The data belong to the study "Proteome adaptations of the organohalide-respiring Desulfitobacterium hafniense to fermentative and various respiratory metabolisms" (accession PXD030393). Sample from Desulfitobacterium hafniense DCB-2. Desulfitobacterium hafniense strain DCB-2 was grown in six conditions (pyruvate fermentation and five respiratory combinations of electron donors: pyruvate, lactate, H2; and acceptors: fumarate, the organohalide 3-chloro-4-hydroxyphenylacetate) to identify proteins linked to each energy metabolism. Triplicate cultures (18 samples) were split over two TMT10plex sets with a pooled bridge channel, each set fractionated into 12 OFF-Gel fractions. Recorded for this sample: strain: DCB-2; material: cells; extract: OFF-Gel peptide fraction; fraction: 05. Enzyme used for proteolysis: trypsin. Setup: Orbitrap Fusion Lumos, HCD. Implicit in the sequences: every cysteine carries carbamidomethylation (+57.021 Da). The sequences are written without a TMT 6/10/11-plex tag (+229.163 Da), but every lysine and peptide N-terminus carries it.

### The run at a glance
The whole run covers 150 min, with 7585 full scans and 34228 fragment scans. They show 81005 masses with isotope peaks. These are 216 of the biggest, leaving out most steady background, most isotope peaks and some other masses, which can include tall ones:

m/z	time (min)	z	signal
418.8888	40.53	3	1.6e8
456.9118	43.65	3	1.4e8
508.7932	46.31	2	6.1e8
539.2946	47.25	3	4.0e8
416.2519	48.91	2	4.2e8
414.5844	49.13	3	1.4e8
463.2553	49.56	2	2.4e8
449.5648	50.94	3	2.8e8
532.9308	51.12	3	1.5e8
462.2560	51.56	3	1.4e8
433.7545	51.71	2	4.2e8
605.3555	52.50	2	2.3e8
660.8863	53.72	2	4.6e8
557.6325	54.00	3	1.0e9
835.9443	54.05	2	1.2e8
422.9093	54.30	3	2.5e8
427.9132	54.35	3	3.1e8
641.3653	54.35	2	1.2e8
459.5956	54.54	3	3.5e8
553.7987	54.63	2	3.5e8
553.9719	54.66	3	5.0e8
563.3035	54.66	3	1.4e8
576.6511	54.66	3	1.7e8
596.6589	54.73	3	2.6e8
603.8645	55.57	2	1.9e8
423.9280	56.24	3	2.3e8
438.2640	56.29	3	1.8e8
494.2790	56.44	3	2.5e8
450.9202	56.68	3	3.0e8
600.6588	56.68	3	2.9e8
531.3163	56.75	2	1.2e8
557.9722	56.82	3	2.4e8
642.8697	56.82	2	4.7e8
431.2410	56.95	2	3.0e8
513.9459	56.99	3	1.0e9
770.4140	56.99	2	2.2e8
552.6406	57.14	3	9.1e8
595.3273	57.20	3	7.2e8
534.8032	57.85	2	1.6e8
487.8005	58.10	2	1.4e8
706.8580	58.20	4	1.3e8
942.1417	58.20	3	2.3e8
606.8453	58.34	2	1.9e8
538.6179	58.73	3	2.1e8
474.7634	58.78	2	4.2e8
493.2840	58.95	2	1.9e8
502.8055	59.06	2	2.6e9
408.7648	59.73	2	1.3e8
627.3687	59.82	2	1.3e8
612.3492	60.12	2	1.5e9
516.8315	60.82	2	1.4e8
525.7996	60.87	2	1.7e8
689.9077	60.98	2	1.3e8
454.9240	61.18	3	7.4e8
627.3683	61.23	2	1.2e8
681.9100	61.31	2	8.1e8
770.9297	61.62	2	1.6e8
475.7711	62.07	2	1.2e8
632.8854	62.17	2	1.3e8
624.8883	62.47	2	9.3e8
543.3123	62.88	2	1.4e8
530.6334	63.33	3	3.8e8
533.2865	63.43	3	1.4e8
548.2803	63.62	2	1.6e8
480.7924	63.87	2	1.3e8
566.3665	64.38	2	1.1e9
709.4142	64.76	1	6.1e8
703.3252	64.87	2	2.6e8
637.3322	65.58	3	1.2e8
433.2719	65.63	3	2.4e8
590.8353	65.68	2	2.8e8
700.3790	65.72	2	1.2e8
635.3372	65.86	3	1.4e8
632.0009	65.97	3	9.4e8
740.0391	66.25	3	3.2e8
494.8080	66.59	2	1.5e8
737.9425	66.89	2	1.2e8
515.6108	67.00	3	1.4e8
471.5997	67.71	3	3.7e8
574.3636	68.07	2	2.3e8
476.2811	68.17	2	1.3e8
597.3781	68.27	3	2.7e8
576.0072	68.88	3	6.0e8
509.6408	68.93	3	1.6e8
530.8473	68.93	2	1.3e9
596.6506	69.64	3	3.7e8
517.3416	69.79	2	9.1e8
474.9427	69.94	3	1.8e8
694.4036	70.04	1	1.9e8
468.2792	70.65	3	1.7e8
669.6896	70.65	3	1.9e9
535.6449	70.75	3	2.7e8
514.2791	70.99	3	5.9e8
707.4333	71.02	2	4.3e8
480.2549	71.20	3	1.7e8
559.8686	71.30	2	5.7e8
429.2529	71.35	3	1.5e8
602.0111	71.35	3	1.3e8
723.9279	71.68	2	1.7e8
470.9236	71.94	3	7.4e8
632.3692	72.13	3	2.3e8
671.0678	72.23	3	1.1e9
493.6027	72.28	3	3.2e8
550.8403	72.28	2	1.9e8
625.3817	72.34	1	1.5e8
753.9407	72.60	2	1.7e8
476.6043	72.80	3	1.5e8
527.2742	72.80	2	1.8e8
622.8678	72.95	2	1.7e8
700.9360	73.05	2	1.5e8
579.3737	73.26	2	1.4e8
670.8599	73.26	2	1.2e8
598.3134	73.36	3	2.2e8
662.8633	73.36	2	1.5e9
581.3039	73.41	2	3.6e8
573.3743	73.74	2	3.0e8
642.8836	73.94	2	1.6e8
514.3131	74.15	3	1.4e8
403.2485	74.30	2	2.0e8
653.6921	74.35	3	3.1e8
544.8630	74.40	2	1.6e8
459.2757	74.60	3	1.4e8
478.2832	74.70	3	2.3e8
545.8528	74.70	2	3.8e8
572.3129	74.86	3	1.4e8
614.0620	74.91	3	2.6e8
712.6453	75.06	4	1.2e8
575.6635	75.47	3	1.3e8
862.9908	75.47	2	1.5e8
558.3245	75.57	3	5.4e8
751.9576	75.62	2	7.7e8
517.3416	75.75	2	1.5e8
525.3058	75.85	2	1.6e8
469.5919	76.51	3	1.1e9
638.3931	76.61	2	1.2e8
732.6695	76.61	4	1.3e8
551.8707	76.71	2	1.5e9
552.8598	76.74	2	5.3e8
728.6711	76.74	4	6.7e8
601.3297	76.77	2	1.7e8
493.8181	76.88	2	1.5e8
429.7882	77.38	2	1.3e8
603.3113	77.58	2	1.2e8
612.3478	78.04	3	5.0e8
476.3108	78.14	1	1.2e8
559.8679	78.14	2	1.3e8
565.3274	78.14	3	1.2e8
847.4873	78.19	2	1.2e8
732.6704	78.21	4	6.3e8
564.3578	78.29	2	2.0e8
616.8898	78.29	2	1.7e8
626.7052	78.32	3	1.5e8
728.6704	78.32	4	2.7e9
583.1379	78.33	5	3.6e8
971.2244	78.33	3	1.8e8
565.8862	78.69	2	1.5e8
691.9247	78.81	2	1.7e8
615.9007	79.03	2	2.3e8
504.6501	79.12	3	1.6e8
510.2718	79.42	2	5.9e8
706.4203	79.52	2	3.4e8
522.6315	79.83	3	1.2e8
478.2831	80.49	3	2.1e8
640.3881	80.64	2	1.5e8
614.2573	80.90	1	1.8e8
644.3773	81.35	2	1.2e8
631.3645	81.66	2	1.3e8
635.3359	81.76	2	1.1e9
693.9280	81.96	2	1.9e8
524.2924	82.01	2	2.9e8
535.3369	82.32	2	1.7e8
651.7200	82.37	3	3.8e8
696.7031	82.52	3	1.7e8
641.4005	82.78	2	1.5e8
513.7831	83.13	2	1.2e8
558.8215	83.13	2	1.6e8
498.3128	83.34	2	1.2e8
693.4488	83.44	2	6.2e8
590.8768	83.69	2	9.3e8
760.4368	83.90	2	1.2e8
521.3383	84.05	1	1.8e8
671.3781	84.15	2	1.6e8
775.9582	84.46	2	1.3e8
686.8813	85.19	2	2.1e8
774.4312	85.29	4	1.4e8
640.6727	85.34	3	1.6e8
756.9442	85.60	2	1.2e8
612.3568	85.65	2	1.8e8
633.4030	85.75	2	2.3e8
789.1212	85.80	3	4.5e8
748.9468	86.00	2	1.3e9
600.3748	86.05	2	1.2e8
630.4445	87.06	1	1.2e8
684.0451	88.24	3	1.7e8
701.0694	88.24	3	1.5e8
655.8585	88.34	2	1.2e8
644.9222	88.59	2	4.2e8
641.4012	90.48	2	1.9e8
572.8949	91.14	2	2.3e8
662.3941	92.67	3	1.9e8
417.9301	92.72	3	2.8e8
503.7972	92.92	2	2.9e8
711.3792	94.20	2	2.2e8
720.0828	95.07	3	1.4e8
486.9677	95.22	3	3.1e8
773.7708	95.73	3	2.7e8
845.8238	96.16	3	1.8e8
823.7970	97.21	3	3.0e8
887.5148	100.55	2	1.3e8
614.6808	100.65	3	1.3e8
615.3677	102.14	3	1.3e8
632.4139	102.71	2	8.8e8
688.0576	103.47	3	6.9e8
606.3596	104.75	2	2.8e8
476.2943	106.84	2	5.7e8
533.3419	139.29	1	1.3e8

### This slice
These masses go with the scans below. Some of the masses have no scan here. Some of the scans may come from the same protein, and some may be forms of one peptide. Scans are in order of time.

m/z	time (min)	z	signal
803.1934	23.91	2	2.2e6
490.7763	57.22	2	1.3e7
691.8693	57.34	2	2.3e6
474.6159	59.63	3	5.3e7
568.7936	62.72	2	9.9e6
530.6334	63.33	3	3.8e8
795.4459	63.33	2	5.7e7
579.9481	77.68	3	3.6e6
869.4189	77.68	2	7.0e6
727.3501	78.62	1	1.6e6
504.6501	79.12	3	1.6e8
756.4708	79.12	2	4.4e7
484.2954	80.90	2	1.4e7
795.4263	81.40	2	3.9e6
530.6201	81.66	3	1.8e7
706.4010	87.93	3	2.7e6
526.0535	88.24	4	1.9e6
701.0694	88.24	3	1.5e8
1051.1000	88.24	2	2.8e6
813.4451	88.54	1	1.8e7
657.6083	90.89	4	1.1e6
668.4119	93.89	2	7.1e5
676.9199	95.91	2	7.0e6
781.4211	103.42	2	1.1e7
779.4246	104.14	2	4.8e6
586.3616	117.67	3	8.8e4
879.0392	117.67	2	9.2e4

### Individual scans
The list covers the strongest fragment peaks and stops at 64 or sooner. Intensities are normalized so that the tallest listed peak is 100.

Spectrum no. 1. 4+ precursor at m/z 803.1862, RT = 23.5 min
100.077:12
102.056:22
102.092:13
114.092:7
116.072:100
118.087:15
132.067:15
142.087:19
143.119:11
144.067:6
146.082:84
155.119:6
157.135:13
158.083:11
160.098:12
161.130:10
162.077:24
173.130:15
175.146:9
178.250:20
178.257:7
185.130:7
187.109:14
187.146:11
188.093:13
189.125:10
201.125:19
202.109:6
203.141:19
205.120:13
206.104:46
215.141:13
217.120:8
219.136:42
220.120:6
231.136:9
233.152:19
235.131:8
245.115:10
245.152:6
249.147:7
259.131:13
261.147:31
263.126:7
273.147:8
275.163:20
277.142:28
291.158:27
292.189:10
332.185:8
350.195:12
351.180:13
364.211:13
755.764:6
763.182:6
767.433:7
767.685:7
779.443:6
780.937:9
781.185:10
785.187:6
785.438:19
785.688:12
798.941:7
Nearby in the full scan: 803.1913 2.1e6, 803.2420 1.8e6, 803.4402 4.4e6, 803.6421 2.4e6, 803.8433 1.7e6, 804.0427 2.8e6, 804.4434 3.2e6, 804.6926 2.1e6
Top hit: unassigned

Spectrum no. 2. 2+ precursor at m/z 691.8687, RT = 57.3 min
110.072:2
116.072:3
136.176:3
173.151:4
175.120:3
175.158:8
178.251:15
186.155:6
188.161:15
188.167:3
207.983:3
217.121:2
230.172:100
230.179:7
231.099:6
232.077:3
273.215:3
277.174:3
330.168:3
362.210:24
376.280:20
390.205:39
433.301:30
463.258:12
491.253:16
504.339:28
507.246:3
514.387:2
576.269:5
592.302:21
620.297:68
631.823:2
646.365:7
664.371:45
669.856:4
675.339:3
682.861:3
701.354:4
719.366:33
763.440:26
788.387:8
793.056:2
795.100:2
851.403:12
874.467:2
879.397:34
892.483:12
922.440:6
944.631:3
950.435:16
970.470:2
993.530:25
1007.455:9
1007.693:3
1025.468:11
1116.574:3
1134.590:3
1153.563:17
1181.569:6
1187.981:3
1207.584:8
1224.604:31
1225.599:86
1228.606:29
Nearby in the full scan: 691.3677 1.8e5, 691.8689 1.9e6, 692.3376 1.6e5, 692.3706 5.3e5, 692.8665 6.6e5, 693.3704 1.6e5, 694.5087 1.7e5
Top hit: CTEVCAGK
ID confidence: confident, 99%
Source protein: 4Fe-4S ferredoxin-type domain-containing protein (Dhaf_3083, B8G045)
Explained peaks:
110.072:2 [unassigned]
116.072:3 [unassigned]
136.176:3 [unassigned]
173.151:4 [unassigned]
175.120:3 [unassigned]
175.158:8 [unassigned]
178.251:15 [unassigned]
186.155:6 [unassigned]
188.161:15 [unassigned]
188.167:3 [unassigned]
207.983:3 [unassigned]
217.121:2 [unassigned]
230.172:100 [cleaved tag]
230.179:7 [unassigned]
231.099:6 [internal-TE]
232.077:3 [internal-CA]
273.215:3 [unassigned]
277.174:3 [unassigned]
330.168:3 [internal-TEV]
362.210:24 [a1]
376.280:20 [y1]
390.205:39 [b1]
433.301:30 [y2]
463.258:12 [a2]
491.253:16 [b2]
504.339:28 [y3]
507.246:3 [unassigned]
514.387:2 [unassigned]
576.269:5 [unassigned]
592.302:21 [a3]
620.297:68 [b3]
631.823:2 [unassigned]
646.365:7 [y4-H2O]
664.371:45 [y4]
669.856:4 [unassigned]
675.339:3 [unassigned]
682.861:3 [precursor-H2O 2+]
701.354:4 [b4-H2O]
719.366:33 [b4]
763.440:26 [y5]
788.387:8 [unassigned]
793.056:2 [unassigned]
795.100:2 [unassigned]
851.403:12 [a5]
874.467:2 [y6-H2O]
879.397:34 [b5]
892.483:12 [y6]
922.440:6 [a6]
944.631:3 [unassigned]
950.435:16 [b6]
970.470:2 [unassigned]
993.530:25 [y7]
1007.455:9 [b7]
1007.693:3 [unassigned]
1025.468:11 [unassigned]
1116.574:3 [unassigned]
1134.590:3 [unassigned]
1153.563:17 [unassigned]
1181.569:6 [unassigned]
1187.981:3 [unassigned]
1207.584:8 [unassigned]
1224.604:31 [unassigned]
1225.599:86 [unassigned]
1228.606:29 [unassigned]

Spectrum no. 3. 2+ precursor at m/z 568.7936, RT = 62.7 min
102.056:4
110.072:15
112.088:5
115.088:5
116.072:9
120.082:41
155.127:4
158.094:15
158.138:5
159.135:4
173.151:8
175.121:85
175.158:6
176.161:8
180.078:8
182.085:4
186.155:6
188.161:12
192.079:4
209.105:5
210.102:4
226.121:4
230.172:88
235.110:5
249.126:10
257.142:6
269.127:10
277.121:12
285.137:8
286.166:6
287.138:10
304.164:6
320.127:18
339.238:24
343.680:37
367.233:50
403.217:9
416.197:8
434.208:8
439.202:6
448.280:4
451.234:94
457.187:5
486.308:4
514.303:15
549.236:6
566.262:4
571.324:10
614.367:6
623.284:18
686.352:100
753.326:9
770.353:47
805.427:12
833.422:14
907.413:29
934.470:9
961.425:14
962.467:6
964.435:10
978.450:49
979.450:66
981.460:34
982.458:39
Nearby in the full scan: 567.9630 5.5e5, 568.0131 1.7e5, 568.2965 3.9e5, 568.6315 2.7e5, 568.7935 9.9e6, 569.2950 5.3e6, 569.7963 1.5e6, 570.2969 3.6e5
Top hit: HFGDFER
ID confidence: confident, 99%
Source protein: Signal peptidase I (Dhaf_2722, B8FWD6)
Explained peaks:
102.056:4 [Imm-E]
110.072:15 [Imm-H]
112.088:5 [Imm-R-NH3]
115.088:5 [unassigned]
116.072:9 [unassigned]
120.082:41 [Imm-F]
155.127:4 [unassigned]
158.094:15 [y1-NH3]
158.138:5 [unassigned]
159.135:4 [unassigned]
173.151:8 [unassigned]
175.121:85 [y1]
175.158:6 [unassigned]
176.161:8 [unassigned]
180.078:8 [unassigned]
182.085:4 [unassigned]
186.155:6 [unassigned]
188.161:12 [unassigned]
192.079:4 [unassigned]
209.105:5 [unassigned]
210.102:4 [unassigned]
226.121:4 [unassigned]
230.172:88 [cleaved tag]
235.110:5 [unassigned]
249.126:10 [internal-FE-CO]
257.142:6 [unassigned]
269.127:10 [unassigned]
277.121:12 [internal-FE]
285.137:8 [unassigned]
286.166:6 [unassigned]
287.138:10 [y2-NH3]
304.164:6 [y2]
320.127:18 [internal-FGD]
339.238:24 [a1]
343.680:37 [b4 2+]
367.233:50 [b1]
403.217:9 [unassigned]
416.197:8 [unassigned]
434.208:8 [y3-NH3]
439.202:6 [unassigned]
448.280:4 [unassigned]
451.234:94 [y3]
457.187:5 [unassigned]
486.308:4 [a2]
514.303:15 [b2]
549.236:6 [y4-NH3]
566.262:4 [y4]
571.324:10 [b3]
614.367:6 [unassigned]
623.284:18 [y5]
686.352:100 [b4]
753.326:9 [y6-NH3]
770.353:47 [y6]
805.427:12 [a5]
833.422:14 [b5]
907.413:29 [unassigned]
934.470:9 [a6]
961.425:14 [unassigned]
962.467:6 [b6]
964.435:10 [unassigned]
978.450:49 [unassigned]
979.450:66 [unassigned]
981.460:34 [unassigned]
982.458:39 [unassigned]

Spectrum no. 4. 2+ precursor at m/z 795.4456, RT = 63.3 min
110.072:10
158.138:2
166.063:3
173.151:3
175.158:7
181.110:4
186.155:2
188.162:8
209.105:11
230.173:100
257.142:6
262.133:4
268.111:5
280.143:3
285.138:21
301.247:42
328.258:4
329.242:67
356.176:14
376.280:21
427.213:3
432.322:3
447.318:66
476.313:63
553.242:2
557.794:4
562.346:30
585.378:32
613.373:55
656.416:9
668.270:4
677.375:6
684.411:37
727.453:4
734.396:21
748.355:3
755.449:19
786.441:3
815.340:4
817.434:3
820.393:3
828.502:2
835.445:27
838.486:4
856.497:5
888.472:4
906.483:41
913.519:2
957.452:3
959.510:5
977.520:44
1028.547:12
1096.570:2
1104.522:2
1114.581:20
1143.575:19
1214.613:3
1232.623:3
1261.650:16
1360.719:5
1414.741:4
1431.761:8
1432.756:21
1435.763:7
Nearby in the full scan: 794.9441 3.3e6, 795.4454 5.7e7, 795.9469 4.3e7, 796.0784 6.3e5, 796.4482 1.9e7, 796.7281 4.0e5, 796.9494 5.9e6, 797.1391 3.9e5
Top hit: VFHAATGDDAK
ID confidence: confident, 99%
Source protein: 4Fe-4S ferredoxin-type domain-containing protein (Dhaf_3083, B8G045)
Explained peaks:
110.072:10 [Imm-H]
158.138:2 [unassigned]
166.063:3 [unassigned]
173.151:3 [unassigned]
175.158:7 [unassigned]
181.110:4 [internal-HA-CO]
186.155:2 [unassigned]
188.162:8 [unassigned]
209.105:11 [internal-HA]
230.173:100 [cleaved tag]
257.142:6 [internal-FH-CO]
262.133:4 [unassigned]
268.111:5 [unassigned]
280.143:3 [internal-HAA]
285.138:21 [internal-FH]
301.247:42 [a1]
328.258:4 [unassigned]
329.242:67 [b1]
356.176:14 [internal-FHA]
376.280:21 [y1]
427.213:3 [internal-FHAA]
432.322:3 [unassigned]
447.318:66 [y2]
476.313:63 [b2]
553.242:2 [unassigned]
557.794:4 [y9 2+]
562.346:30 [y3]
585.378:32 [a3]
613.373:55 [b3]
656.416:9 [a4]
668.270:4 [unassigned]
677.375:6 [y4]
684.411:37 [b4]
727.453:4 [a5]
734.396:21 [y5]
748.355:3 [unassigned]
755.449:19 [b5]
786.441:3 [precursor-H2O 2+]
815.340:4 [unassigned]
817.434:3 [y6-H2O]
820.393:3 [unassigned]
828.502:2 [a6]
835.445:27 [y6]
838.486:4 [b6-H2O]
856.497:5 [b6]
888.472:4 [y7-H2O]
906.483:41 [y7]
913.519:2 [b7]
957.452:3 [unassigned]
959.510:5 [y8-H2O]
977.520:44 [y8]
1028.547:12 [b8]
1096.570:2 [y9-H2O]
1104.522:2 [unassigned]
1114.581:20 [y9]
1143.575:19 [b9]
1214.613:3 [b10]
1232.623:3 [unassigned]
1261.650:16 [y10]
1360.719:5 [unassigned]
1414.741:4 [unassigned]
1431.761:8 [unassigned]
1432.756:21 [unassigned]
1435.763:7 [unassigned]

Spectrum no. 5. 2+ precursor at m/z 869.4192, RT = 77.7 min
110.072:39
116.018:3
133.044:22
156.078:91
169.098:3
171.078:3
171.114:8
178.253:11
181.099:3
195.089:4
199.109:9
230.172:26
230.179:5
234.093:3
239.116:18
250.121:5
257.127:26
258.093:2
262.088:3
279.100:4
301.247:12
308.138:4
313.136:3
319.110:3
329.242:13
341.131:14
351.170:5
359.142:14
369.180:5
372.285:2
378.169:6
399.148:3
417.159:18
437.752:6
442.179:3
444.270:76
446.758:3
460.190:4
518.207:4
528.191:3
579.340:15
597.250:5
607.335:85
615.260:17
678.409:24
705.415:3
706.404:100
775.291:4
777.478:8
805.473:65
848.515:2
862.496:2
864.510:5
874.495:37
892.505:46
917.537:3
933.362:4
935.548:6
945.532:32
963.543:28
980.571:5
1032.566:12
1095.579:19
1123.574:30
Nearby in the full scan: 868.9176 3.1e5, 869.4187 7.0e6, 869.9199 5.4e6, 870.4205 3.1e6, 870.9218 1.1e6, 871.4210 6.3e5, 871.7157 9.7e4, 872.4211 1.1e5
Top hit: VDYVVSACPTCTH
ID confidence: confident, 99%
Source protein: 4Fe-4S ferredoxin-type domain-containing protein (Dhaf_3083, B8G045)
Explained peaks:
110.072:39 [Imm-H]
116.018:3 [unassigned]
133.044:22 [Imm-C(cam)]
156.078:91 [y1]
169.098:3 [unassigned]
171.078:3 [unassigned]
171.114:8 [internal-PT-CO]
178.253:11 [unassigned]
181.099:3 [internal-PT-H2O]
195.089:4 [unassigned]
199.109:9 [internal-PT]
230.172:26 [cleaved tag]
230.179:5 [unassigned]
234.093:3 [internal-TC-CO]
239.116:18 [y2-H2O]
250.121:5 [unassigned]
257.127:26 [y2]
258.093:2 [internal-CP]
262.088:3 [internal-TC]
279.100:4 [internal-DY]
301.247:12 [a1]
308.138:4 [unassigned]
313.136:3 [unassigned]
319.110:3 [internal-SAC]
329.242:13 [b1]
341.131:14 [internal-CPT-H2O]
351.170:5 [unassigned]
359.142:14 [internal-CPT]
369.180:5 [unassigned]
372.285:2 [unassigned]
378.169:6 [internal-DYV]
399.148:3 [y3-H2O]
417.159:18 [y3]
437.752:6 [unassigned]
442.179:3 [unassigned]
444.270:76 [b2]
446.758:3 [unassigned]
460.190:4 [internal-PTCT]
518.207:4 [y4]
528.191:3 [unassigned]
579.340:15 [a3]
597.250:5 [y5-H2O]
607.335:85 [b3]
615.260:17 [y5]
678.409:24 [a4]
705.415:3 [unassigned]
706.404:100 [b4]
775.291:4 [y6]
777.478:8 [a5]
805.473:65 [b5]
848.515:2 [unassigned]
862.496:2 [unassigned]
864.510:5 [a6]
874.495:37 [b6-H2O]
892.505:46 [b6]
917.537:3 [unassigned]
933.362:4 [y8]
935.548:6 [a7]
945.532:32 [b7-H2O]
963.543:28 [b7]
980.571:5 [unassigned]
1032.566:12 [unassigned]
1095.579:19 [a8]
1123.574:30 [b8]

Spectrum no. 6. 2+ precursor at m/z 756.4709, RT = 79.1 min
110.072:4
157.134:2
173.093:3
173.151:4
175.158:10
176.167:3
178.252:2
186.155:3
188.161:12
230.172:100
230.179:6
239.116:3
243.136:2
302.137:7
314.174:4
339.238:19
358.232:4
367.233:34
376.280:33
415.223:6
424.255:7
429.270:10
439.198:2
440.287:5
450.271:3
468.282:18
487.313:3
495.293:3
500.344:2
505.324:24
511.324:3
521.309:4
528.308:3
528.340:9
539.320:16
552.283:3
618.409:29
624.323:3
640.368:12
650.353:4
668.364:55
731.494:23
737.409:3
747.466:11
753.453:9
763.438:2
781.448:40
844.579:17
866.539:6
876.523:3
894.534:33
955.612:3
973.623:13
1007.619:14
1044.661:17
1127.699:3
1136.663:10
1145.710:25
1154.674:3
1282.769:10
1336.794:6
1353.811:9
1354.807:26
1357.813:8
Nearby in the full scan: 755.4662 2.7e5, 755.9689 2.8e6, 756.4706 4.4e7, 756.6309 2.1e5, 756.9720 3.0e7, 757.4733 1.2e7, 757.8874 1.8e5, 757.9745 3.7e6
Top hit: HTAELLLEK
ID confidence: confident, 99%
Source protein: 4Fe-4S ferredoxin-type domain-containing protein (Dhaf_3083, B8G045)
Explained peaks:
110.072:4 [Imm-H]
157.134:2 [unassigned]
173.093:3 [internal-TA]
173.151:4 [unassigned]
175.158:10 [unassigned]
176.167:3 [unassigned]
178.252:2 [unassigned]
186.155:3 [unassigned]
188.161:12 [unassigned]
230.172:100 [cleaved tag]
230.179:6 [unassigned]
239.116:3 [unassigned]
243.136:2 [internal-EL]
302.137:7 [internal-TAE]
314.174:4 [internal-AEL]
339.238:19 [a1]
358.232:4 [unassigned]
367.233:34 [b1]
376.280:33 [y1]
415.223:6 [internal-TAEL]
424.255:7 [unassigned]
429.270:10 [unassigned]
439.198:2 [unassigned]
440.287:5 [a2]
450.271:3 [b2-H2O]
468.282:18 [b2]
487.313:3 [y6 2+]
495.293:3 [unassigned]
500.344:2 [unassigned]
505.324:24 [y2]
511.324:3 [a3]
521.309:4 [b3-H2O]
528.308:3 [unassigned]
528.340:9 [unassigned]
539.320:16 [b3]
552.283:3 [unassigned]
618.409:29 [y3]
624.323:3 [unassigned]
640.368:12 [a4]
650.353:4 [b4-H2O]
668.364:55 [b4]
731.494:23 [y4]
737.409:3 [unassigned]
747.466:11 [precursor-H2O 2+]
753.453:9 [a5]
763.438:2 [b5-H2O]
781.448:40 [b5]
844.579:17 [y5]
866.539:6 [a6]
876.523:3 [b6-H2O]
894.534:33 [b6]
955.612:3 [y6-H2O]
973.623:13 [y6]
1007.619:14 [b7]
1044.661:17 [y7]
1127.699:3 [y8-H2O]
1136.663:10 [b8]
1145.710:25 [y8]
1154.674:3 [unassigned]
1282.769:10 [unassigned]
1336.794:6 [unassigned]
1353.811:9 [unassigned]
1354.807:26 [unassigned]
1357.813:8 [unassigned]

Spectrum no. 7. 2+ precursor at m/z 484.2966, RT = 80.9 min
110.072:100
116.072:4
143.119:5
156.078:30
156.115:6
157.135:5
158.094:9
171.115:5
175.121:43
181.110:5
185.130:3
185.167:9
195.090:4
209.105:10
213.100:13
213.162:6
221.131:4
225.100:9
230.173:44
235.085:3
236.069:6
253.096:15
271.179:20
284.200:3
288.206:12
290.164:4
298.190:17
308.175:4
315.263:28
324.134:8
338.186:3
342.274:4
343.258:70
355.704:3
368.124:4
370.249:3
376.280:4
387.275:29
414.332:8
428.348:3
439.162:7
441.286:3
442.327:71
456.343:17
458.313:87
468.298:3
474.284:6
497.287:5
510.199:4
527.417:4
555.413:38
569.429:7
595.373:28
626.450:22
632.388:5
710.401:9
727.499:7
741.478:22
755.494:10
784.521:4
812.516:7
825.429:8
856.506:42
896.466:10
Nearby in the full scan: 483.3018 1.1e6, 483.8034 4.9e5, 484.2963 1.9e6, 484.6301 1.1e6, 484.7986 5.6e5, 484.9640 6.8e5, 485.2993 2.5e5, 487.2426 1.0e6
Top hit: LILGEGH
ID confidence: confident, 98%
Source protein: Flagellar biosynthesis protein FlhA (flhA, B8FTQ1)
Explained peaks:
110.072:100 [Imm-H]
116.072:4 [unassigned]
143.119:5 [unassigned]
156.078:30 [y1]
156.115:6 [unassigned]
157.135:5 [unassigned]
158.094:9 [unassigned]
171.115:5 [unassigned]
175.121:43 [unassigned]
181.110:5 [unassigned]
185.130:3 [unassigned]
185.167:9 [unassigned]
195.090:4 [y2-H2O]
209.105:10 [unassigned]
213.100:13 [y2]
213.162:6 [unassigned]
221.131:4 [unassigned]
225.100:9 [unassigned]
230.173:44 [cleaved tag]
235.085:3 [unassigned]
236.069:6 [unassigned]
253.096:15 [unassigned]
271.179:20 [unassigned]
284.200:3 [internal-ILG]
288.206:12 [unassigned]
290.164:4 [unassigned]
298.190:17 [unassigned]
308.175:4 [unassigned]
315.263:28 [a1]
324.134:8 [y3-H2O]
338.186:3 [unassigned]
342.274:4 [unassigned]
343.258:70 [b1]
355.704:3 [unassigned]
368.124:4 [unassigned]
370.249:3 [unassigned]
376.280:4 [unassigned]
387.275:29 [unassigned]
414.332:8 [unassigned]
428.348:3 [a2]
439.162:7 [unassigned]
441.286:3 [unassigned]
442.327:71 [unassigned]
456.343:17 [b2]
458.313:87 [unassigned]
468.298:3 [unassigned]
474.284:6 [unassigned]
497.287:5 [unassigned]
510.199:4 [unassigned]
527.417:4 [unassigned]
555.413:38 [unassigned]
569.429:7 [b3]
595.373:28 [unassigned]
626.450:22 [b4]
632.388:5 [unassigned]
710.401:9 [unassigned]
727.499:7 [a5]
741.478:22 [unassigned]
755.494:10 [b5]
784.521:4 [a6]
812.516:7 [b6]
825.429:8 [unassigned]
856.506:42 [unassigned]
896.466:10 [unassigned]

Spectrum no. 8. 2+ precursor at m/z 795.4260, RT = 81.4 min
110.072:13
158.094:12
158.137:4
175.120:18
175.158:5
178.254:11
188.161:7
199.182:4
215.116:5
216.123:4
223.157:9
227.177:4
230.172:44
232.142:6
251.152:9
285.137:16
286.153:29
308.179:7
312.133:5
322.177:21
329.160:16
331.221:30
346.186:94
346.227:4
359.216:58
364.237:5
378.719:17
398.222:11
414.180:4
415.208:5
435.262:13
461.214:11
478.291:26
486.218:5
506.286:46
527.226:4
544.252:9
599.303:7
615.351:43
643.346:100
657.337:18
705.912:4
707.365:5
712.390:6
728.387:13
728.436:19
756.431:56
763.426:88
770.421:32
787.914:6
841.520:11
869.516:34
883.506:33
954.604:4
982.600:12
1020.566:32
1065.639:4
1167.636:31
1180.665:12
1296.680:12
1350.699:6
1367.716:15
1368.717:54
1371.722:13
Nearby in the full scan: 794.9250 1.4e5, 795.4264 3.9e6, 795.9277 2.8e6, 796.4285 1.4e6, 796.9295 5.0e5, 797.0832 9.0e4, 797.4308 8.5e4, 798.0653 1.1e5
Top hit: EFHIILM[+15.9949]DNGR
ID confidence: confident, 99%
Source protein: 4Fe-4S ferredoxin-type domain-containing protein (Dhaf_3083, B8G045)
Explained peaks:
110.072:13 [Imm-H]
158.094:12 [y1-NH3]
158.137:4 [unassigned]
175.120:18 [y1]
175.158:5 [unassigned]
178.254:11 [unassigned]
188.161:7 [unassigned]
199.182:4 [internal-II-CO]
215.116:5 [y2-NH3]
216.123:4 [unassigned]
223.157:9 [internal-HI-CO]
227.177:4 [internal-II]
230.172:44 [cleaved tag]
232.142:6 [y2]
251.152:9 [internal-HI]
285.137:16 [internal-FH]
286.153:29 [unassigned]
308.179:7 [unassigned]
312.133:5 [unassigned]
322.177:21 [unassigned]
329.160:16 [y3-NH3]
331.221:30 [a1]
346.186:94 [y3]
346.227:4 [unassigned]
359.216:58 [b1]
364.237:5 [internal-HII]
378.719:17 [unassigned]
398.222:11 [internal-FHI]
414.180:4 [unassigned]
415.208:5 [unassigned]
435.262:13 [b5 2+]
461.214:11 [y4]
478.291:26 [a2]
486.218:5 [unassigned]
506.286:46 [b2]
527.226:4 [unassigned]
544.252:9 [y5-CH4SO]
599.303:7 [unassigned]
615.351:43 [a3]
643.346:100 [b3]
657.337:18 [y6-CH4SO]
705.912:4 [unassigned]
707.365:5 [unassigned]
712.390:6 [unassigned]
728.387:13 [unassigned]
728.436:19 [a4]
756.431:56 [b4]
763.426:88 [precursor-CH4SO 2+]
770.421:32 [y7-CH4SO]
787.914:6 [unassigned]
841.520:11 [a5]
869.516:34 [b5]
883.506:33 [y8-CH4SO]
954.604:4 [a6]
982.600:12 [b6]
1020.566:32 [y9-CH4SO]
1065.639:4 [b7-CH4SO]
1167.636:31 [y10-CH4SO]
1180.665:12 [b8-CH4SO]
1296.680:12 [unassigned]
1350.699:6 [unassigned]
1367.716:15 [unassigned]
1368.717:54 [unassigned]
1371.722:13 [unassigned]

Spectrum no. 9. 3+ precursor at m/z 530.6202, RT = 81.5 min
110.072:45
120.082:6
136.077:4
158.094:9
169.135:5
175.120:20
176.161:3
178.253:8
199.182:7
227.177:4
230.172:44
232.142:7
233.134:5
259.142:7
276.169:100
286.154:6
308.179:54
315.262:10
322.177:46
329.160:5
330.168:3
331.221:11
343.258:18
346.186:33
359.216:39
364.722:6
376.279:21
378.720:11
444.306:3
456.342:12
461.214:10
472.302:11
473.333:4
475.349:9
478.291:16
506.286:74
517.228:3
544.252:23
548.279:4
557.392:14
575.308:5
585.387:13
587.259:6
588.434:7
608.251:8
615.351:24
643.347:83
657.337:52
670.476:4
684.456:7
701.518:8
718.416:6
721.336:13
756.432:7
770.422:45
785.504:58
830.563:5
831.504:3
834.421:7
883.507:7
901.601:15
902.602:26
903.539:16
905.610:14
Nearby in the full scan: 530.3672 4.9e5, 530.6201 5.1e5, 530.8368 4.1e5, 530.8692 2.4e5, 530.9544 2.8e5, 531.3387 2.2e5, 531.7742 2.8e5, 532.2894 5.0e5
Same neutral mass as scan 8, at another charge and at about the same time. Shared peaks include scan 8's b1, b2, b3, b4, y1, y2, y3 and y4.
Top hit: EFHIILM[+15.9949]DNGR
ID confidence: confident, 99%
Source protein: 4Fe-4S ferredoxin-type domain-containing protein (Dhaf_3083, B8G045)
Explained peaks:
110.072:45 [Imm-H]
120.082:6 [Imm-F]
136.077:4 [unassigned]
158.094:9 [y1-NH3]
169.135:5 [unassigned]
175.120:20 [y1]
176.161:3 [unassigned]
178.253:8 [unassigned]
199.182:7 [internal-II-CO]
227.177:4 [internal-II]
230.172:44 [cleaved tag]
232.142:7 [y2]
233.134:5 [unassigned]
259.142:7 [unassigned]
276.169:100 [unassigned]
286.154:6 [unassigned]
308.179:54 [unassigned]
315.262:10 [unassigned]
322.177:46 [b3 2+]
329.160:5 [y3-NH3]
330.168:3 [unassigned]
331.221:11 [a1]
343.258:18 [unassigned]
346.186:33 [y3]
359.216:39 [b1]
364.722:6 [unassigned]
376.279:21 [unassigned]
378.720:11 [b4 2+]
444.306:3 [unassigned]
456.342:12 [unassigned]
461.214:10 [y4]
472.302:11 [unassigned]
473.333:4 [unassigned]
475.349:9 [unassigned]
478.291:16 [a2]
506.286:74 [b2]
517.228:3 [unassigned]
544.252:23 [y5-CH4SO]
548.279:4 [unassigned]
557.392:14 [unassigned]
575.308:5 [unassigned]
585.387:13 [unassigned]
587.259:6 [unassigned]
588.434:7 [unassigned]
608.251:8 [y5]
615.351:24 [a3]
643.347:83 [b3]
657.337:52 [y6-CH4SO]
670.476:4 [unassigned]
684.456:7 [unassigned]
701.518:8 [unassigned]
718.416:6 [unassigned]
721.336:13 [y6]
756.432:7 [b4]
770.422:45 [y7-CH4SO]
785.504:58 [unassigned]
830.563:5 [unassigned]
831.504:3 [unassigned]
834.421:7 [y7]
883.507:7 [y8-CH4SO]
901.601:15 [unassigned]
902.602:26 [unassigned]
903.539:16 [unassigned]
905.610:14 [unassigned]

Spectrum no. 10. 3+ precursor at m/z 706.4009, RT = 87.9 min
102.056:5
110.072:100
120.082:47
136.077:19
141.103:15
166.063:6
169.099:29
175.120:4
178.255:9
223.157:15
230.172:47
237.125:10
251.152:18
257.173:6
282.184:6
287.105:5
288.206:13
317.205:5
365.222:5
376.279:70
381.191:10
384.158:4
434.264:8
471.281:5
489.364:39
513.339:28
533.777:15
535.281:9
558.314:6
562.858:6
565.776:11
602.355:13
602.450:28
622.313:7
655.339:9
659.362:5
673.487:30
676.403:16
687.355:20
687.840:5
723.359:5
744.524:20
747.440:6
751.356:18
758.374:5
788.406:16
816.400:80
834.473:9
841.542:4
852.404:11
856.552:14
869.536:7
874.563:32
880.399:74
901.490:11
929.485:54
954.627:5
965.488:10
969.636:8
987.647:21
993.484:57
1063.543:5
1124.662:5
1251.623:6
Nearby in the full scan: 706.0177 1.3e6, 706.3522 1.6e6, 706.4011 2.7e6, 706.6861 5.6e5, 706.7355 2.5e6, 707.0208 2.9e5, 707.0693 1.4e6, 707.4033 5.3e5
Top hit: unidentified

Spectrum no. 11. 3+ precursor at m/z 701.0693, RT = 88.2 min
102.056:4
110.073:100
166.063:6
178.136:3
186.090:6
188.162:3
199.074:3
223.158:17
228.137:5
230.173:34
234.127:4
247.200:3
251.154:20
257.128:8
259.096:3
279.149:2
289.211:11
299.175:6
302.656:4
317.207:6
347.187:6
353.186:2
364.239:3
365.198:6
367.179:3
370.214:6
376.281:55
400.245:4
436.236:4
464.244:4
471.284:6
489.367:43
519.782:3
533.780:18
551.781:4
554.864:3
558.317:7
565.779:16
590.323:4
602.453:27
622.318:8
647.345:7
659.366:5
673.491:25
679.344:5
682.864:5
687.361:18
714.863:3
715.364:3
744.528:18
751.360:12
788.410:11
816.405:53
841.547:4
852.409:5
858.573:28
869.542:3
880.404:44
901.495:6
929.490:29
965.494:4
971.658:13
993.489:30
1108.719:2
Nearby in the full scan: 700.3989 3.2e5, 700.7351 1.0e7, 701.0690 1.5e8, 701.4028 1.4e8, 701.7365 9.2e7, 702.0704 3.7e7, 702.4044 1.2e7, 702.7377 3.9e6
Top hit: SM[+15.9949]ASEEIHLNAALLK
ID confidence: confident, 99%
Source protein: 4Fe-4S ferredoxin-type domain-containing protein (Dhaf_3083, B8G045)
Explained peaks:
102.056:4 [Imm-E]
110.073:100 [Imm-H]
166.063:6 [unassigned]
178.136:3 [unassigned]
186.090:6 [internal-NA]
188.162:3 [unassigned]
199.074:3 [unassigned]
223.158:17 [internal-IH-CO]
228.137:5 [internal-LN]
230.173:34 [cleaved tag]
234.127:4 [unassigned]
247.200:3 [unassigned]
251.154:20 [internal-IH]
257.128:8 [internal-NAA]
259.096:3 [internal-EE]
279.149:2 [unassigned]
289.211:11 [a1]
299.175:6 [internal-LNA]
302.656:4 [unassigned]
317.207:6 [b1]
347.187:6 [unassigned]
353.186:2 [unassigned]
364.239:3 [internal-IHL]
365.198:6 [internal-HLN]
367.179:3 [unassigned]
370.214:6 [internal-LNAA]
376.281:55 [y1]
400.245:4 [b2-CH4SO]
436.236:4 [internal-HLNA]
464.244:4 [b2]
471.284:6 [b3-CH4SO]
489.367:43 [y2]
519.782:3 [unassigned]
533.780:18 [unassigned]
551.781:4 [unassigned]
554.864:3 [y8 2+]
558.317:7 [b4-CH4SO]
565.779:16 [b8 2+]
590.323:4 [unassigned]
602.453:27 [y3]
622.318:8 [b4]
647.345:7 [unassigned]
659.366:5 [unassigned]
673.491:25 [y4]
679.344:5 [b10 2+]
682.864:5 [unassigned]
687.361:18 [b5-CH4SO]
714.863:3 [b11 2+]
715.364:3 [b11 2+ isotope]
744.528:18 [y5]
751.360:12 [b5]
788.410:11 [unassigned]
816.405:53 [b6-CH4SO]
841.547:4 [y6-NH3]
852.409:5 [a6]
858.573:28 [y6]
869.542:3 [unassigned]
880.404:44 [b6]
901.495:6 [unassigned]
929.490:29 [b7-CH4SO]
965.494:4 [a7]
971.658:13 [y7]
993.489:30 [b7]
1108.719:2 [y8]

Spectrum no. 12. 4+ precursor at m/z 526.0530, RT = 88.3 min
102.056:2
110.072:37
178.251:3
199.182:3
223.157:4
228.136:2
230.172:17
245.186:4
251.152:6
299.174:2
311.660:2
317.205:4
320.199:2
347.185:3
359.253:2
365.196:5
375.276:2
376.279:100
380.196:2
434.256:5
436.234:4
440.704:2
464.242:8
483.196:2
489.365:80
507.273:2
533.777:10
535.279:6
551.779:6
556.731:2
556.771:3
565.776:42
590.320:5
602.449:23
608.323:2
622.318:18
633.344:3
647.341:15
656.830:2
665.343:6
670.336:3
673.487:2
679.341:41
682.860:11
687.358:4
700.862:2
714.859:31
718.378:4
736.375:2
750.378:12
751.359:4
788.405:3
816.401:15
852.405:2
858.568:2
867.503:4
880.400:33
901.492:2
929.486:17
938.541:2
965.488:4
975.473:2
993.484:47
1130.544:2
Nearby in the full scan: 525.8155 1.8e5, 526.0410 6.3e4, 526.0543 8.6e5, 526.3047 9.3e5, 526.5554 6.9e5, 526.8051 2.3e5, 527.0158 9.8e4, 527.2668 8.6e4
Same neutral mass as scan 11, at another charge and at about the same time. Recurring here: scan 11's b8 2+, b10 2+, b11 2+, y1, y2, y3, y4 and y6.
Top hit: SM[+15.9949]ASEEIHLNAALLK
ID confidence: confident, 99%
Source protein: 4Fe-4S ferredoxin-type domain-containing protein (Dhaf_3083, B8G045)
Explained peaks:
102.056:2 [Imm-E]
110.072:37 [Imm-H]
178.251:3 [unassigned]
199.182:3 [unassigned]
223.157:4 [internal-IH-CO]
228.136:2 [internal-LN]
230.172:17 [cleaved tag]
245.186:4 [y2 2+]
251.152:6 [internal-IH]
299.174:2 [internal-LNA]
311.660:2 [unassigned]
317.205:4 [b1]
320.199:2 [unassigned]
347.185:3 [unassigned]
359.253:2 [y1-NH3]
365.196:5 [internal-HLN]
375.276:2 [unassigned]
376.279:100 [y1]
380.196:2 [internal-EIH]
434.256:5 [unassigned]
436.234:4 [internal-HLNA]
440.704:2 [unassigned]
464.242:8 [b2]
483.196:2 [unassigned]
489.365:80 [y2]
507.273:2 [unassigned]
533.777:10 [unassigned]
535.279:6 [b3]
551.779:6 [unassigned]
556.731:2 [unassigned]
556.771:3 [b8-H2O 2+]
565.776:42 [b8 2+]
590.320:5 [unassigned]
602.449:23 [y3]
608.323:2 [unassigned]
622.318:18 [b4]
633.344:3 [unassigned]
647.341:15 [unassigned]
656.830:2 [unassigned]
665.343:6 [unassigned]
670.336:3 [b10-H2O 2+]
673.487:2 [y4]
679.341:41 [b10 2+]
682.860:11 [unassigned]
687.358:4 [b5-CH4SO]
700.862:2 [unassigned]
714.859:31 [b11 2+]
718.378:4 [unassigned]
736.375:2 [unassigned]
750.378:12 [b12 2+]
751.359:4 [b5]
788.405:3 [unassigned]
816.401:15 [b6-CH4SO]
852.405:2 [a6]
858.568:2 [y6]
867.503:4 [unassigned]
880.400:33 [b6]
901.492:2 [unassigned]
929.486:17 [b7-CH4SO]
938.541:2 [unassigned]
965.488:4 [a7]
975.473:2 [b7-H2O]
993.484:47 [b7]
1130.544:2 [b8]

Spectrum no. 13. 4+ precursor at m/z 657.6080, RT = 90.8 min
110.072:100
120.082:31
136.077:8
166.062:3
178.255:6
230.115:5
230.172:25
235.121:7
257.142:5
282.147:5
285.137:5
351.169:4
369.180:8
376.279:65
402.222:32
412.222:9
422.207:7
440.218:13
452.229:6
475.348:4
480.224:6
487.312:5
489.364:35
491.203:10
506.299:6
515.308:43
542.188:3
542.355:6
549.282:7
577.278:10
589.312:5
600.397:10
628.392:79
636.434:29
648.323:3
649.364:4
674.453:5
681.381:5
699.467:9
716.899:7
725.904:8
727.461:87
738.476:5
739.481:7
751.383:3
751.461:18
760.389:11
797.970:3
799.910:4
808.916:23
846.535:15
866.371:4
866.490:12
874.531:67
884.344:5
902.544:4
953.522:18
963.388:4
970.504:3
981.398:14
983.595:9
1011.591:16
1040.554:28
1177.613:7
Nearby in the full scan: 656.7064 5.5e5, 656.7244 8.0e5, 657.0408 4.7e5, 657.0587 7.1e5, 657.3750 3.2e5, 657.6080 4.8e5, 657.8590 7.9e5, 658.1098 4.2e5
Top hit: GDIIVFHPPSSAHSSDDFIK
ID confidence: confident, 99%
Source protein: Signal peptidase I (Dhaf_2722, B8FWD6)
Explained peaks:
110.072:100 [Imm-H]
120.082:31 [Imm-F]
136.077:8 [unassigned]
166.062:3 [unassigned]
178.255:6 [unassigned]
230.115:5 [unassigned]
230.172:25 [cleaved tag]
235.121:7 [internal-HP]
257.142:5 [internal-FH-CO]
282.147:5 [internal-PPS]
285.137:5 [internal-FH]
351.169:4 [unassigned]
369.180:8 [internal-PPSS]
376.279:65 [y1]
402.222:32 [b2]
412.222:9 [unassigned]
422.207:7 [unassigned]
440.218:13 [internal-PPSSA]
452.229:6 [unassigned]
475.348:4 [unassigned]
480.224:6 [internal-PSSAH]
487.312:5 [a3]
489.364:35 [y2]
491.203:10 [unassigned]
506.299:6 [b7 2+]
515.308:43 [b3]
542.188:3 [unassigned]
542.355:6 [unassigned]
549.282:7 [unassigned]
577.278:10 [internal-PPSSAH]
589.312:5 [y8 2+]
600.397:10 [a4]
628.392:79 [b4]
636.434:29 [y3]
648.323:3 [unassigned]
649.364:4 [unassigned]
674.453:5 [unassigned]
681.381:5 [b11-H2O 2+]
699.467:9 [a5]
716.899:7 [b12-H2O 2+]
725.904:8 [b12 2+]
727.461:87 [b5]
738.476:5 [unassigned]
739.481:7 [unassigned]
751.383:3 [b19 3+]
751.461:18 [y4]
760.389:11 [y12 2+]
797.970:3 [unassigned]
799.910:4 [y13-H2O 2+]
808.916:23 [y13 2+]
846.535:15 [a6]
866.371:4 [unassigned]
866.490:12 [y5]
874.531:67 [b6]
884.344:5 [unassigned]
902.544:4 [unassigned]
953.522:18 [y6]
963.388:4 [unassigned]
970.504:3 [unassigned]
981.398:14 [unassigned]
983.595:9 [a7]
1011.591:16 [b7]
1040.554:28 [y7]
1177.613:7 [y8]

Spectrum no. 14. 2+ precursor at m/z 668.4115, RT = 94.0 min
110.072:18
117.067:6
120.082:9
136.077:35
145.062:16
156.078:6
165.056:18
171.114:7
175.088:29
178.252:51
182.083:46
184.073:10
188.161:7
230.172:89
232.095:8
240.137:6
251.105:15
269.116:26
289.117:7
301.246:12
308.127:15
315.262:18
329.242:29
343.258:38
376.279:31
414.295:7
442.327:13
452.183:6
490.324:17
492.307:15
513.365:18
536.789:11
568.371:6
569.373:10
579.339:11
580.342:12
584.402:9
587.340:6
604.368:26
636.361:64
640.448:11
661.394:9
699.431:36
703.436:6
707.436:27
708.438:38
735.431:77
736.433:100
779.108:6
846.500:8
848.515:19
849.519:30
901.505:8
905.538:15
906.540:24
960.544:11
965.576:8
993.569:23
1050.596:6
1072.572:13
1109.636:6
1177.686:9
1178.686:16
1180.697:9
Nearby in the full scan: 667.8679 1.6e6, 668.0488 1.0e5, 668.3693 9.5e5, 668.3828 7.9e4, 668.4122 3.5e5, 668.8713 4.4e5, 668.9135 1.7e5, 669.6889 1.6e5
Top hit: LFNGLADK
ID confidence: fairly confident, 90%
Source protein: DUF2798 domain-containing protein (Dhaf_1839, B8FQJ1)
Explained peaks:
110.072:18 [unassigned]
117.067:6 [unassigned]
120.082:9 [Imm-F]
136.077:35 [unassigned]
145.062:16 [unassigned]
156.078:6 [unassigned]
165.056:18 [unassigned]
171.114:7 [unassigned]
175.088:29 [unassigned]
178.252:51 [unassigned]
182.083:46 [unassigned]
184.073:10 [unassigned]
188.161:7 [unassigned]
230.172:89 [cleaved tag]
232.095:8 [unassigned]
240.137:6 [unassigned]
251.105:15 [unassigned]
269.116:26 [unassigned]
289.117:7 [unassigned]
301.246:12 [unassigned]
308.127:15 [unassigned]
315.262:18 [a1]
329.242:29 [unassigned]
343.258:38 [b1]
376.279:31 [y1]
414.295:7 [unassigned]
442.327:13 [unassigned]
452.183:6 [unassigned]
490.324:17 [b2]
492.307:15 [unassigned]
513.365:18 [unassigned]
536.789:11 [unassigned]
568.371:6 [unassigned]
569.373:10 [unassigned]
579.339:11 [unassigned]
580.342:12 [unassigned]
584.402:9 [unassigned]
587.340:6 [b3-NH3]
604.368:26 [b3]
636.361:64 [unassigned]
640.448:11 [unassigned]
661.394:9 [b4]
699.431:36 [unassigned]
703.436:6 [unassigned]
707.436:27 [unassigned]
708.438:38 [unassigned]
735.431:77 [unassigned]
736.433:100 [unassigned]
779.108:6 [unassigned]
846.500:8 [y6]
848.515:19 [unassigned]
849.519:30 [unassigned]
901.505:8 [unassigned]
905.538:15 [unassigned]
906.540:24 [unassigned]
960.544:11 [b7]
965.576:8 [unassigned]
993.569:23 [y7]
1050.596:6 [unassigned]
1072.572:13 [unassigned]
1109.636:6 [unassigned]
1177.686:9 [unassigned]
1178.686:16 [unassigned]
1180.697:9 [unassigned]

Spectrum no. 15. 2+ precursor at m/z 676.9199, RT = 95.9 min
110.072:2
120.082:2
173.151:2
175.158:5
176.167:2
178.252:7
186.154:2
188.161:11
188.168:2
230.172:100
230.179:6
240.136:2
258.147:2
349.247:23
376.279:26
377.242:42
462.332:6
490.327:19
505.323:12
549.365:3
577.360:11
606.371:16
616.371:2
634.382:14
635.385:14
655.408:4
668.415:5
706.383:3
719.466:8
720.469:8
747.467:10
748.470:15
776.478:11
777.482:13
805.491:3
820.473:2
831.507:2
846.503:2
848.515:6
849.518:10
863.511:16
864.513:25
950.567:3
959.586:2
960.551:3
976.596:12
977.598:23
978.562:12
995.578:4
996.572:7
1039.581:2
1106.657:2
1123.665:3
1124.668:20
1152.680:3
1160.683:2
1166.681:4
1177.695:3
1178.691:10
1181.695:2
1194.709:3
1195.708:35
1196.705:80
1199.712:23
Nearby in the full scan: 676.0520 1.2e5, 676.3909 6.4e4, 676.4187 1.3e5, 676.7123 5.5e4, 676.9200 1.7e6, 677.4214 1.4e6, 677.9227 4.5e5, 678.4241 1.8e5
Top hit: FLSGLTEK
ID confidence: confident, 99%
Source protein: 4Fe-4S ferredoxin-type domain-containing protein (Dhaf_3083, B8G045)
Explained peaks:
110.072:2 [unassigned]
120.082:2 [Imm-F]
173.151:2 [unassigned]
175.158:5 [unassigned]
176.167:2 [unassigned]
178.252:7 [unassigned]
186.154:2 [unassigned]
188.161:11 [unassigned]
188.168:2 [unassigned]
230.172:100 [cleaved tag]
230.179:6 [unassigned]
240.136:2 [internal-LSG-H2O]
258.147:2 [internal-LSG]
349.247:23 [a1]
376.279:26 [y1]
377.242:42 [b1]
462.332:6 [a2]
490.327:19 [b2]
505.323:12 [y2]
549.365:3 [a3]
577.360:11 [b3]
606.371:16 [y3]
616.371:2 [b4-H2O]
634.382:14 [b4]
635.385:14 [unassigned]
655.408:4 [unassigned]
668.415:5 [unassigned]
706.383:3 [unassigned]
719.466:8 [unassigned]
720.469:8 [unassigned]
747.467:10 [b5]
748.470:15 [unassigned]
776.478:11 [y5]
777.482:13 [unassigned]
805.491:3 [unassigned]
820.473:2 [unassigned]
831.507:2 [unassigned]
846.503:2 [unassigned]
848.515:6 [b6]
849.518:10 [unassigned]
863.511:16 [y6]
864.513:25 [unassigned]
950.567:3 [unassigned]
959.586:2 [unassigned]
960.551:3 [unassigned]
976.596:12 [y7]
977.598:23 [unassigned]
978.562:12 [unassigned]
995.578:4 [unassigned]
996.572:7 [unassigned]
1039.581:2 [unassigned]
1106.657:2 [unassigned]
1123.665:3 [unassigned]
1124.668:20 [unassigned]
1152.680:3 [unassigned]
1160.683:2 [unassigned]
1166.681:4 [unassigned]
1177.695:3 [unassigned]
1178.691:10 [unassigned]
1181.695:2 [unassigned]
1194.709:3 [unassigned]
1195.708:35 [unassigned]
1196.705:80 [unassigned]
1199.712:23 [unassigned]

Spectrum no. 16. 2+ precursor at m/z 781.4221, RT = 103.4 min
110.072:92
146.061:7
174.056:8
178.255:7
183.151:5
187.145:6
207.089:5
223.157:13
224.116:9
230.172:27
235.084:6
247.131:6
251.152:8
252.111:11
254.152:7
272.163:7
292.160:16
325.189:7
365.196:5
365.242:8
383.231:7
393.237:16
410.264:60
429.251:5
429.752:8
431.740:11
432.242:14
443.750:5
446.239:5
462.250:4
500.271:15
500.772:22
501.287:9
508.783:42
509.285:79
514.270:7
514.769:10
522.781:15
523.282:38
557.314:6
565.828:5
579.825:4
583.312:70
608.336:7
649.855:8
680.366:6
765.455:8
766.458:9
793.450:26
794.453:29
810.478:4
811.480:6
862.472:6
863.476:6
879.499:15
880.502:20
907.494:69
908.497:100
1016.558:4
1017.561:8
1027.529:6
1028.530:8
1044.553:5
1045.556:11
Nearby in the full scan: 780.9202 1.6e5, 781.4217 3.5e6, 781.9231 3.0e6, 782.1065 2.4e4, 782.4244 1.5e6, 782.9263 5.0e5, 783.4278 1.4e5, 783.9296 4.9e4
Top hit: YW[+3.9949]PLNHIGTID
ID confidence: fairly confident, 90%
Source protein: Signal peptidase I (Dhaf_2722, B8FWD6)
Explained peaks:
110.072:92 [Imm-H]
146.061:7 [unassigned]
174.056:8 [unassigned]
178.255:7 [unassigned]
183.151:5 [unassigned]
187.145:6 [unassigned]
207.089:5 [unassigned]
223.157:13 [unassigned]
224.116:9 [unassigned]
230.172:27 [cleaved tag]
235.084:6 [unassigned]
247.131:6 [y2]
251.152:8 [unassigned]
252.111:11 [unassigned]
254.152:7 [internal-IGT-H2O]
272.163:7 [internal-IGT]
292.160:16 [unassigned]
325.189:7 [internal-PLN]
365.196:5 [internal-LNH]
365.242:8 [a1]
383.231:7 [unassigned]
393.237:16 [b1]
410.264:60 [unassigned]
429.251:5 [unassigned]
429.752:8 [unassigned]
431.740:11 [unassigned]
432.242:14 [unassigned]
443.750:5 [unassigned]
446.239:5 [unassigned]
462.250:4 [internal-PLNH]
500.271:15 [y5-H2O]
500.772:22 [unassigned]
501.287:9 [unassigned]
508.783:42 [unassigned]
509.285:79 [unassigned]
514.270:7 [b6-NH3 2+]
514.769:10 [unassigned]
522.781:15 [b6 2+]
523.282:38 [unassigned]
557.314:6 [unassigned]
565.828:5 [unassigned]
579.825:4 [unassigned]
583.312:70 [b2]
608.336:7 [unassigned]
649.855:8 [unassigned]
680.366:6 [b3]
765.455:8 [a4]
766.458:9 [unassigned]
793.450:26 [b4]
794.453:29 [unassigned]
810.478:4 [unassigned]
811.480:6 [unassigned]
862.472:6 [unassigned]
863.476:6 [unassigned]
879.499:15 [a5]
880.502:20 [unassigned]
907.494:69 [b5]
908.497:100 [unassigned]
1016.558:4 [a6]
1017.561:8 [unassigned]
1027.529:6 [b6-NH3]
1028.530:8 [unassigned]
1044.553:5 [b6]
1045.556:11 [unassigned]

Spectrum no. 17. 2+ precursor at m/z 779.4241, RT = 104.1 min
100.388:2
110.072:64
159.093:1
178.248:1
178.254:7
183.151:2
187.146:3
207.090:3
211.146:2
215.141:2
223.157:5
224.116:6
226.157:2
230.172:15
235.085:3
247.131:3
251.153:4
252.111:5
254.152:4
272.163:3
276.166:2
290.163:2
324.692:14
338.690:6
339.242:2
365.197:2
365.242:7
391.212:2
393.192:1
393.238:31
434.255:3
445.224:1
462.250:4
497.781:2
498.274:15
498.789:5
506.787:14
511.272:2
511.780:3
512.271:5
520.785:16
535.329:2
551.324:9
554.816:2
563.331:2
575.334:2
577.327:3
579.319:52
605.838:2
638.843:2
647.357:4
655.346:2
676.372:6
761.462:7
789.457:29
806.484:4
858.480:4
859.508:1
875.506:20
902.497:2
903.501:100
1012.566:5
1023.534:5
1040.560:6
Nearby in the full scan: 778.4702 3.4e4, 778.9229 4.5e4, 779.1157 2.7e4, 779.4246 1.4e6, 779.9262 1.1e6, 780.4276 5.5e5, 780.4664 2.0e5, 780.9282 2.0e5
Relative to scan 16, this peptide measures about 4.00 Da lighter. The peaks in common include that scan's b1 and y2. Moved by the same mass: that scan's b2 to 579.319, b3 to 676.372, b4 to 789.457, b5 to 903.501, b6 to 1040.560.
Top hit: YWPLNHIGTID
ID confidence: confident, 99%
Source protein: Signal peptidase I (Dhaf_2722, B8FWD6)
Explained peaks:
100.388:2 [unassigned]
110.072:64 [Imm-H]
159.093:1 [Imm-W]
178.248:1 [unassigned]
178.254:7 [unassigned]
183.151:2 [internal-PL-CO]
187.146:3 [internal-TI-CO]
207.090:3 [unassigned]
211.146:2 [internal-PL]
215.141:2 [internal-TI]
223.157:5 [internal-HI-CO]
224.116:6 [internal-NH-CO]
226.157:2 [unassigned]
230.172:15 [cleaved tag]
235.085:3 [unassigned]
247.131:3 [y2]
251.153:4 [internal-HI]
252.111:5 [internal-NH]
254.152:4 [internal-IGT-H2O]
272.163:3 [internal-IGT]
276.166:2 [unassigned]
290.163:2 [unassigned]
324.692:14 [unassigned]
338.690:6 [unassigned]
339.242:2 [unassigned]
365.197:2 [internal-LNH]
365.242:7 [a1]
391.212:2 [unassigned]
393.192:1 [unassigned]
393.238:31 [b1]
434.255:3 [unassigned]
445.224:1 [unassigned]
462.250:4 [internal-PLNH]
497.781:2 [unassigned]
498.274:15 [unassigned]
498.789:5 [unassigned]
506.787:14 [unassigned]
511.272:2 [internal-WPLN]
511.780:3 [b6-H2O 2+]
512.271:5 [b6-NH3 2+]
520.785:16 [b6 2+]
535.329:2 [unassigned]
551.324:9 [a2]
554.816:2 [unassigned]
563.331:2 [unassigned]
575.334:2 [internal-PLNHI]
577.327:3 [b7 2+]
579.319:52 [b2]
605.838:2 [b8 2+]
638.843:2 [unassigned]
647.357:4 [b9-H2O 2+]
655.346:2 [y6]
676.372:6 [b3]
761.462:7 [a4]
789.457:29 [b4]
806.484:4 [unassigned]
858.480:4 [unassigned]
859.508:1 [unassigned]
875.506:20 [a5]
902.497:2 [unassigned]
903.501:100 [b5]
1012.566:5 [a6]
1023.534:5 [b6-NH3]
1040.560:6 [b6]

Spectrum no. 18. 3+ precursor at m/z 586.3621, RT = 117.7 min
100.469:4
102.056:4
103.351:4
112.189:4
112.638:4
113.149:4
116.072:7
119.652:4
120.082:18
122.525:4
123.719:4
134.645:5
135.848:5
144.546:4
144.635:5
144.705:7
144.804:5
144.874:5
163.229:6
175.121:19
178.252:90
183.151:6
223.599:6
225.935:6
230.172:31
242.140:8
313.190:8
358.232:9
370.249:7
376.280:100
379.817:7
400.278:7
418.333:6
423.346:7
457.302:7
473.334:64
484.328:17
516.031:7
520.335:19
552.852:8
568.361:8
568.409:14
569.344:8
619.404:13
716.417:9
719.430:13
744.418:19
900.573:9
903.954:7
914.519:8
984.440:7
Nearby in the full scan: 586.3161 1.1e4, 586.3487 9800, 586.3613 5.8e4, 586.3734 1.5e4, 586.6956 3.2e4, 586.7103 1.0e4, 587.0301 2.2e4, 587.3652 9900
Top hit: QVASELGFIVPVIR
ID confidence: confident, 99%
Source protein: Flagellar biosynthesis protein FlhA (flhA, B8FTQ1)
Explained peaks:
100.469:4 [unassigned]
102.056:4 [Imm-E]
103.351:4 [unassigned]
112.189:4 [unassigned]
112.638:4 [unassigned]
113.149:4 [unassigned]
116.072:7 [unassigned]
119.652:4 [unassigned]
120.082:18 [Imm-F]
122.525:4 [unassigned]
123.719:4 [unassigned]
134.645:5 [unassigned]
135.848:5 [unassigned]
144.546:4 [unassigned]
144.635:5 [unassigned]
144.705:7 [unassigned]
144.804:5 [unassigned]
144.874:5 [unassigned]
163.229:6 [unassigned]
175.121:19 [y1]
178.252:90 [unassigned]
183.151:6 [unassigned]
223.599:6 [unassigned]
225.935:6 [unassigned]
230.172:31 [cleaved tag]
242.140:8 [unassigned]
313.190:8 [unassigned]
358.232:9 [b1]
370.249:7 [y3-NH3]
376.280:100 [unassigned]
379.817:7 [unassigned]
400.278:7 [unassigned]
418.333:6 [unassigned]
423.346:7 [unassigned]
457.302:7 [b2]
473.334:64 [unassigned]
484.328:17 [y4]
516.031:7 [unassigned]
520.335:19 [unassigned]
552.852:8 [unassigned]
568.361:8 [unassigned]
568.409:14 [unassigned]
569.344:8 [unassigned]
619.404:13 [unassigned]
716.417:9 [a5]
719.430:13 [unassigned]
744.418:19 [b5]
900.573:9 [y8]
903.954:7 [unassigned]
914.519:8 [b7]
984.440:7 [unassigned]

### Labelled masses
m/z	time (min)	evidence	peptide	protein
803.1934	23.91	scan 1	unknown	-
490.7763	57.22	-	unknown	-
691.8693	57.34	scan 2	CTEVCAGK	4Fe-4S ferredoxin-type domain-containing protein (B8G045)
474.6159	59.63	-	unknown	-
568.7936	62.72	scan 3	HFGDFER	Signal peptidase I (B8FWD6)
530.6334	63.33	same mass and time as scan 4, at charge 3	VFHAATGDDAK	4Fe-4S ferredoxin-type domain-containing protein (B8G045)
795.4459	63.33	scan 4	VFHAATGDDAK	4Fe-4S ferredoxin-type domain-containing protein (B8G045)
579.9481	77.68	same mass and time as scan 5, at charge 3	VDYVVSACPTCTH	4Fe-4S ferredoxin-type domain-containing protein (B8G045)
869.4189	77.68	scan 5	VDYVVSACPTCTH	4Fe-4S ferredoxin-type domain-containing protein (B8G045)
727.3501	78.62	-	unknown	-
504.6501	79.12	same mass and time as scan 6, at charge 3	HTAELLLEK	4Fe-4S ferredoxin-type domain-containing protein (B8G045)
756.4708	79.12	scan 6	HTAELLLEK	4Fe-4S ferredoxin-type domain-containing protein (B8G045)
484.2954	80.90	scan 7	LILGEGH	flhA
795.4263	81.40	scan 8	EFHIILM[+15.9949]DNGR	4Fe-4S ferredoxin-type domain-containing protein (B8G045)
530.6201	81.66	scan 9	EFHIILM[+15.9949]DNGR	4Fe-4S ferredoxin-type domain-containing protein (B8G045)
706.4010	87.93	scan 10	unknown	-
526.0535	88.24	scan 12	SM[+15.9949]ASEEIHLNAALLK	4Fe-4S ferredoxin-type domain-containing protein (B8G045)
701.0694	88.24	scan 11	SM[+15.9949]ASEEIHLNAALLK	4Fe-4S ferredoxin-type domain-containing protein (B8G045)
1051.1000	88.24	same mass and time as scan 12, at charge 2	SM[+15.9949]ASEEIHLNAALLK	4Fe-4S ferredoxin-type domain-containing protein (B8G045)
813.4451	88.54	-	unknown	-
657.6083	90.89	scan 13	GDIIVFHPPSSAHSSDDFIK	Signal peptidase I (B8FWD6)
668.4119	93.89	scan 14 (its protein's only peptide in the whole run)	LFNGLADK	DUF2798 domain-containing protein (B8FQJ1) (rests on one peptide)
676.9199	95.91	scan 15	FLSGLTEK	4Fe-4S ferredoxin-type domain-containing protein (B8G045)
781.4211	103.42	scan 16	YW[+3.9949]PLNHIGTID	Signal peptidase I (B8FWD6)
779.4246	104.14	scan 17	YWPLNHIGTID	Signal peptidase I (B8FWD6)
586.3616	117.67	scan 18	QVASELGFIVPVIR	flhA
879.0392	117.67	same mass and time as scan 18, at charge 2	QVASELGFIVPVIR	flhA

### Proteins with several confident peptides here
- Scans 2, 4, 5, 6, 8, 9, 11, 12 and 15: 7 peptides of 4Fe-4S ferredoxin-type domain-containing protein (Dhaf_3083, B8G045). These scans cover residues 79-89, 109-123, 286-296, 367-374, 438-445, 542-554 and 704-712 of its 717 residues.
- Scans 3, 13, 16 and 17: 3 peptides of Signal peptidase I (Dhaf_2722, B8FWD6). These scans cover residues 74-100 and 179-189 of its 189 residues.
- Scans 7 and 18: 2 peptides of Flagellar biosynthesis protein FlhA (flhA, B8FTQ1). These scans cover residues 88-94 and 382-395 of its 688 residues.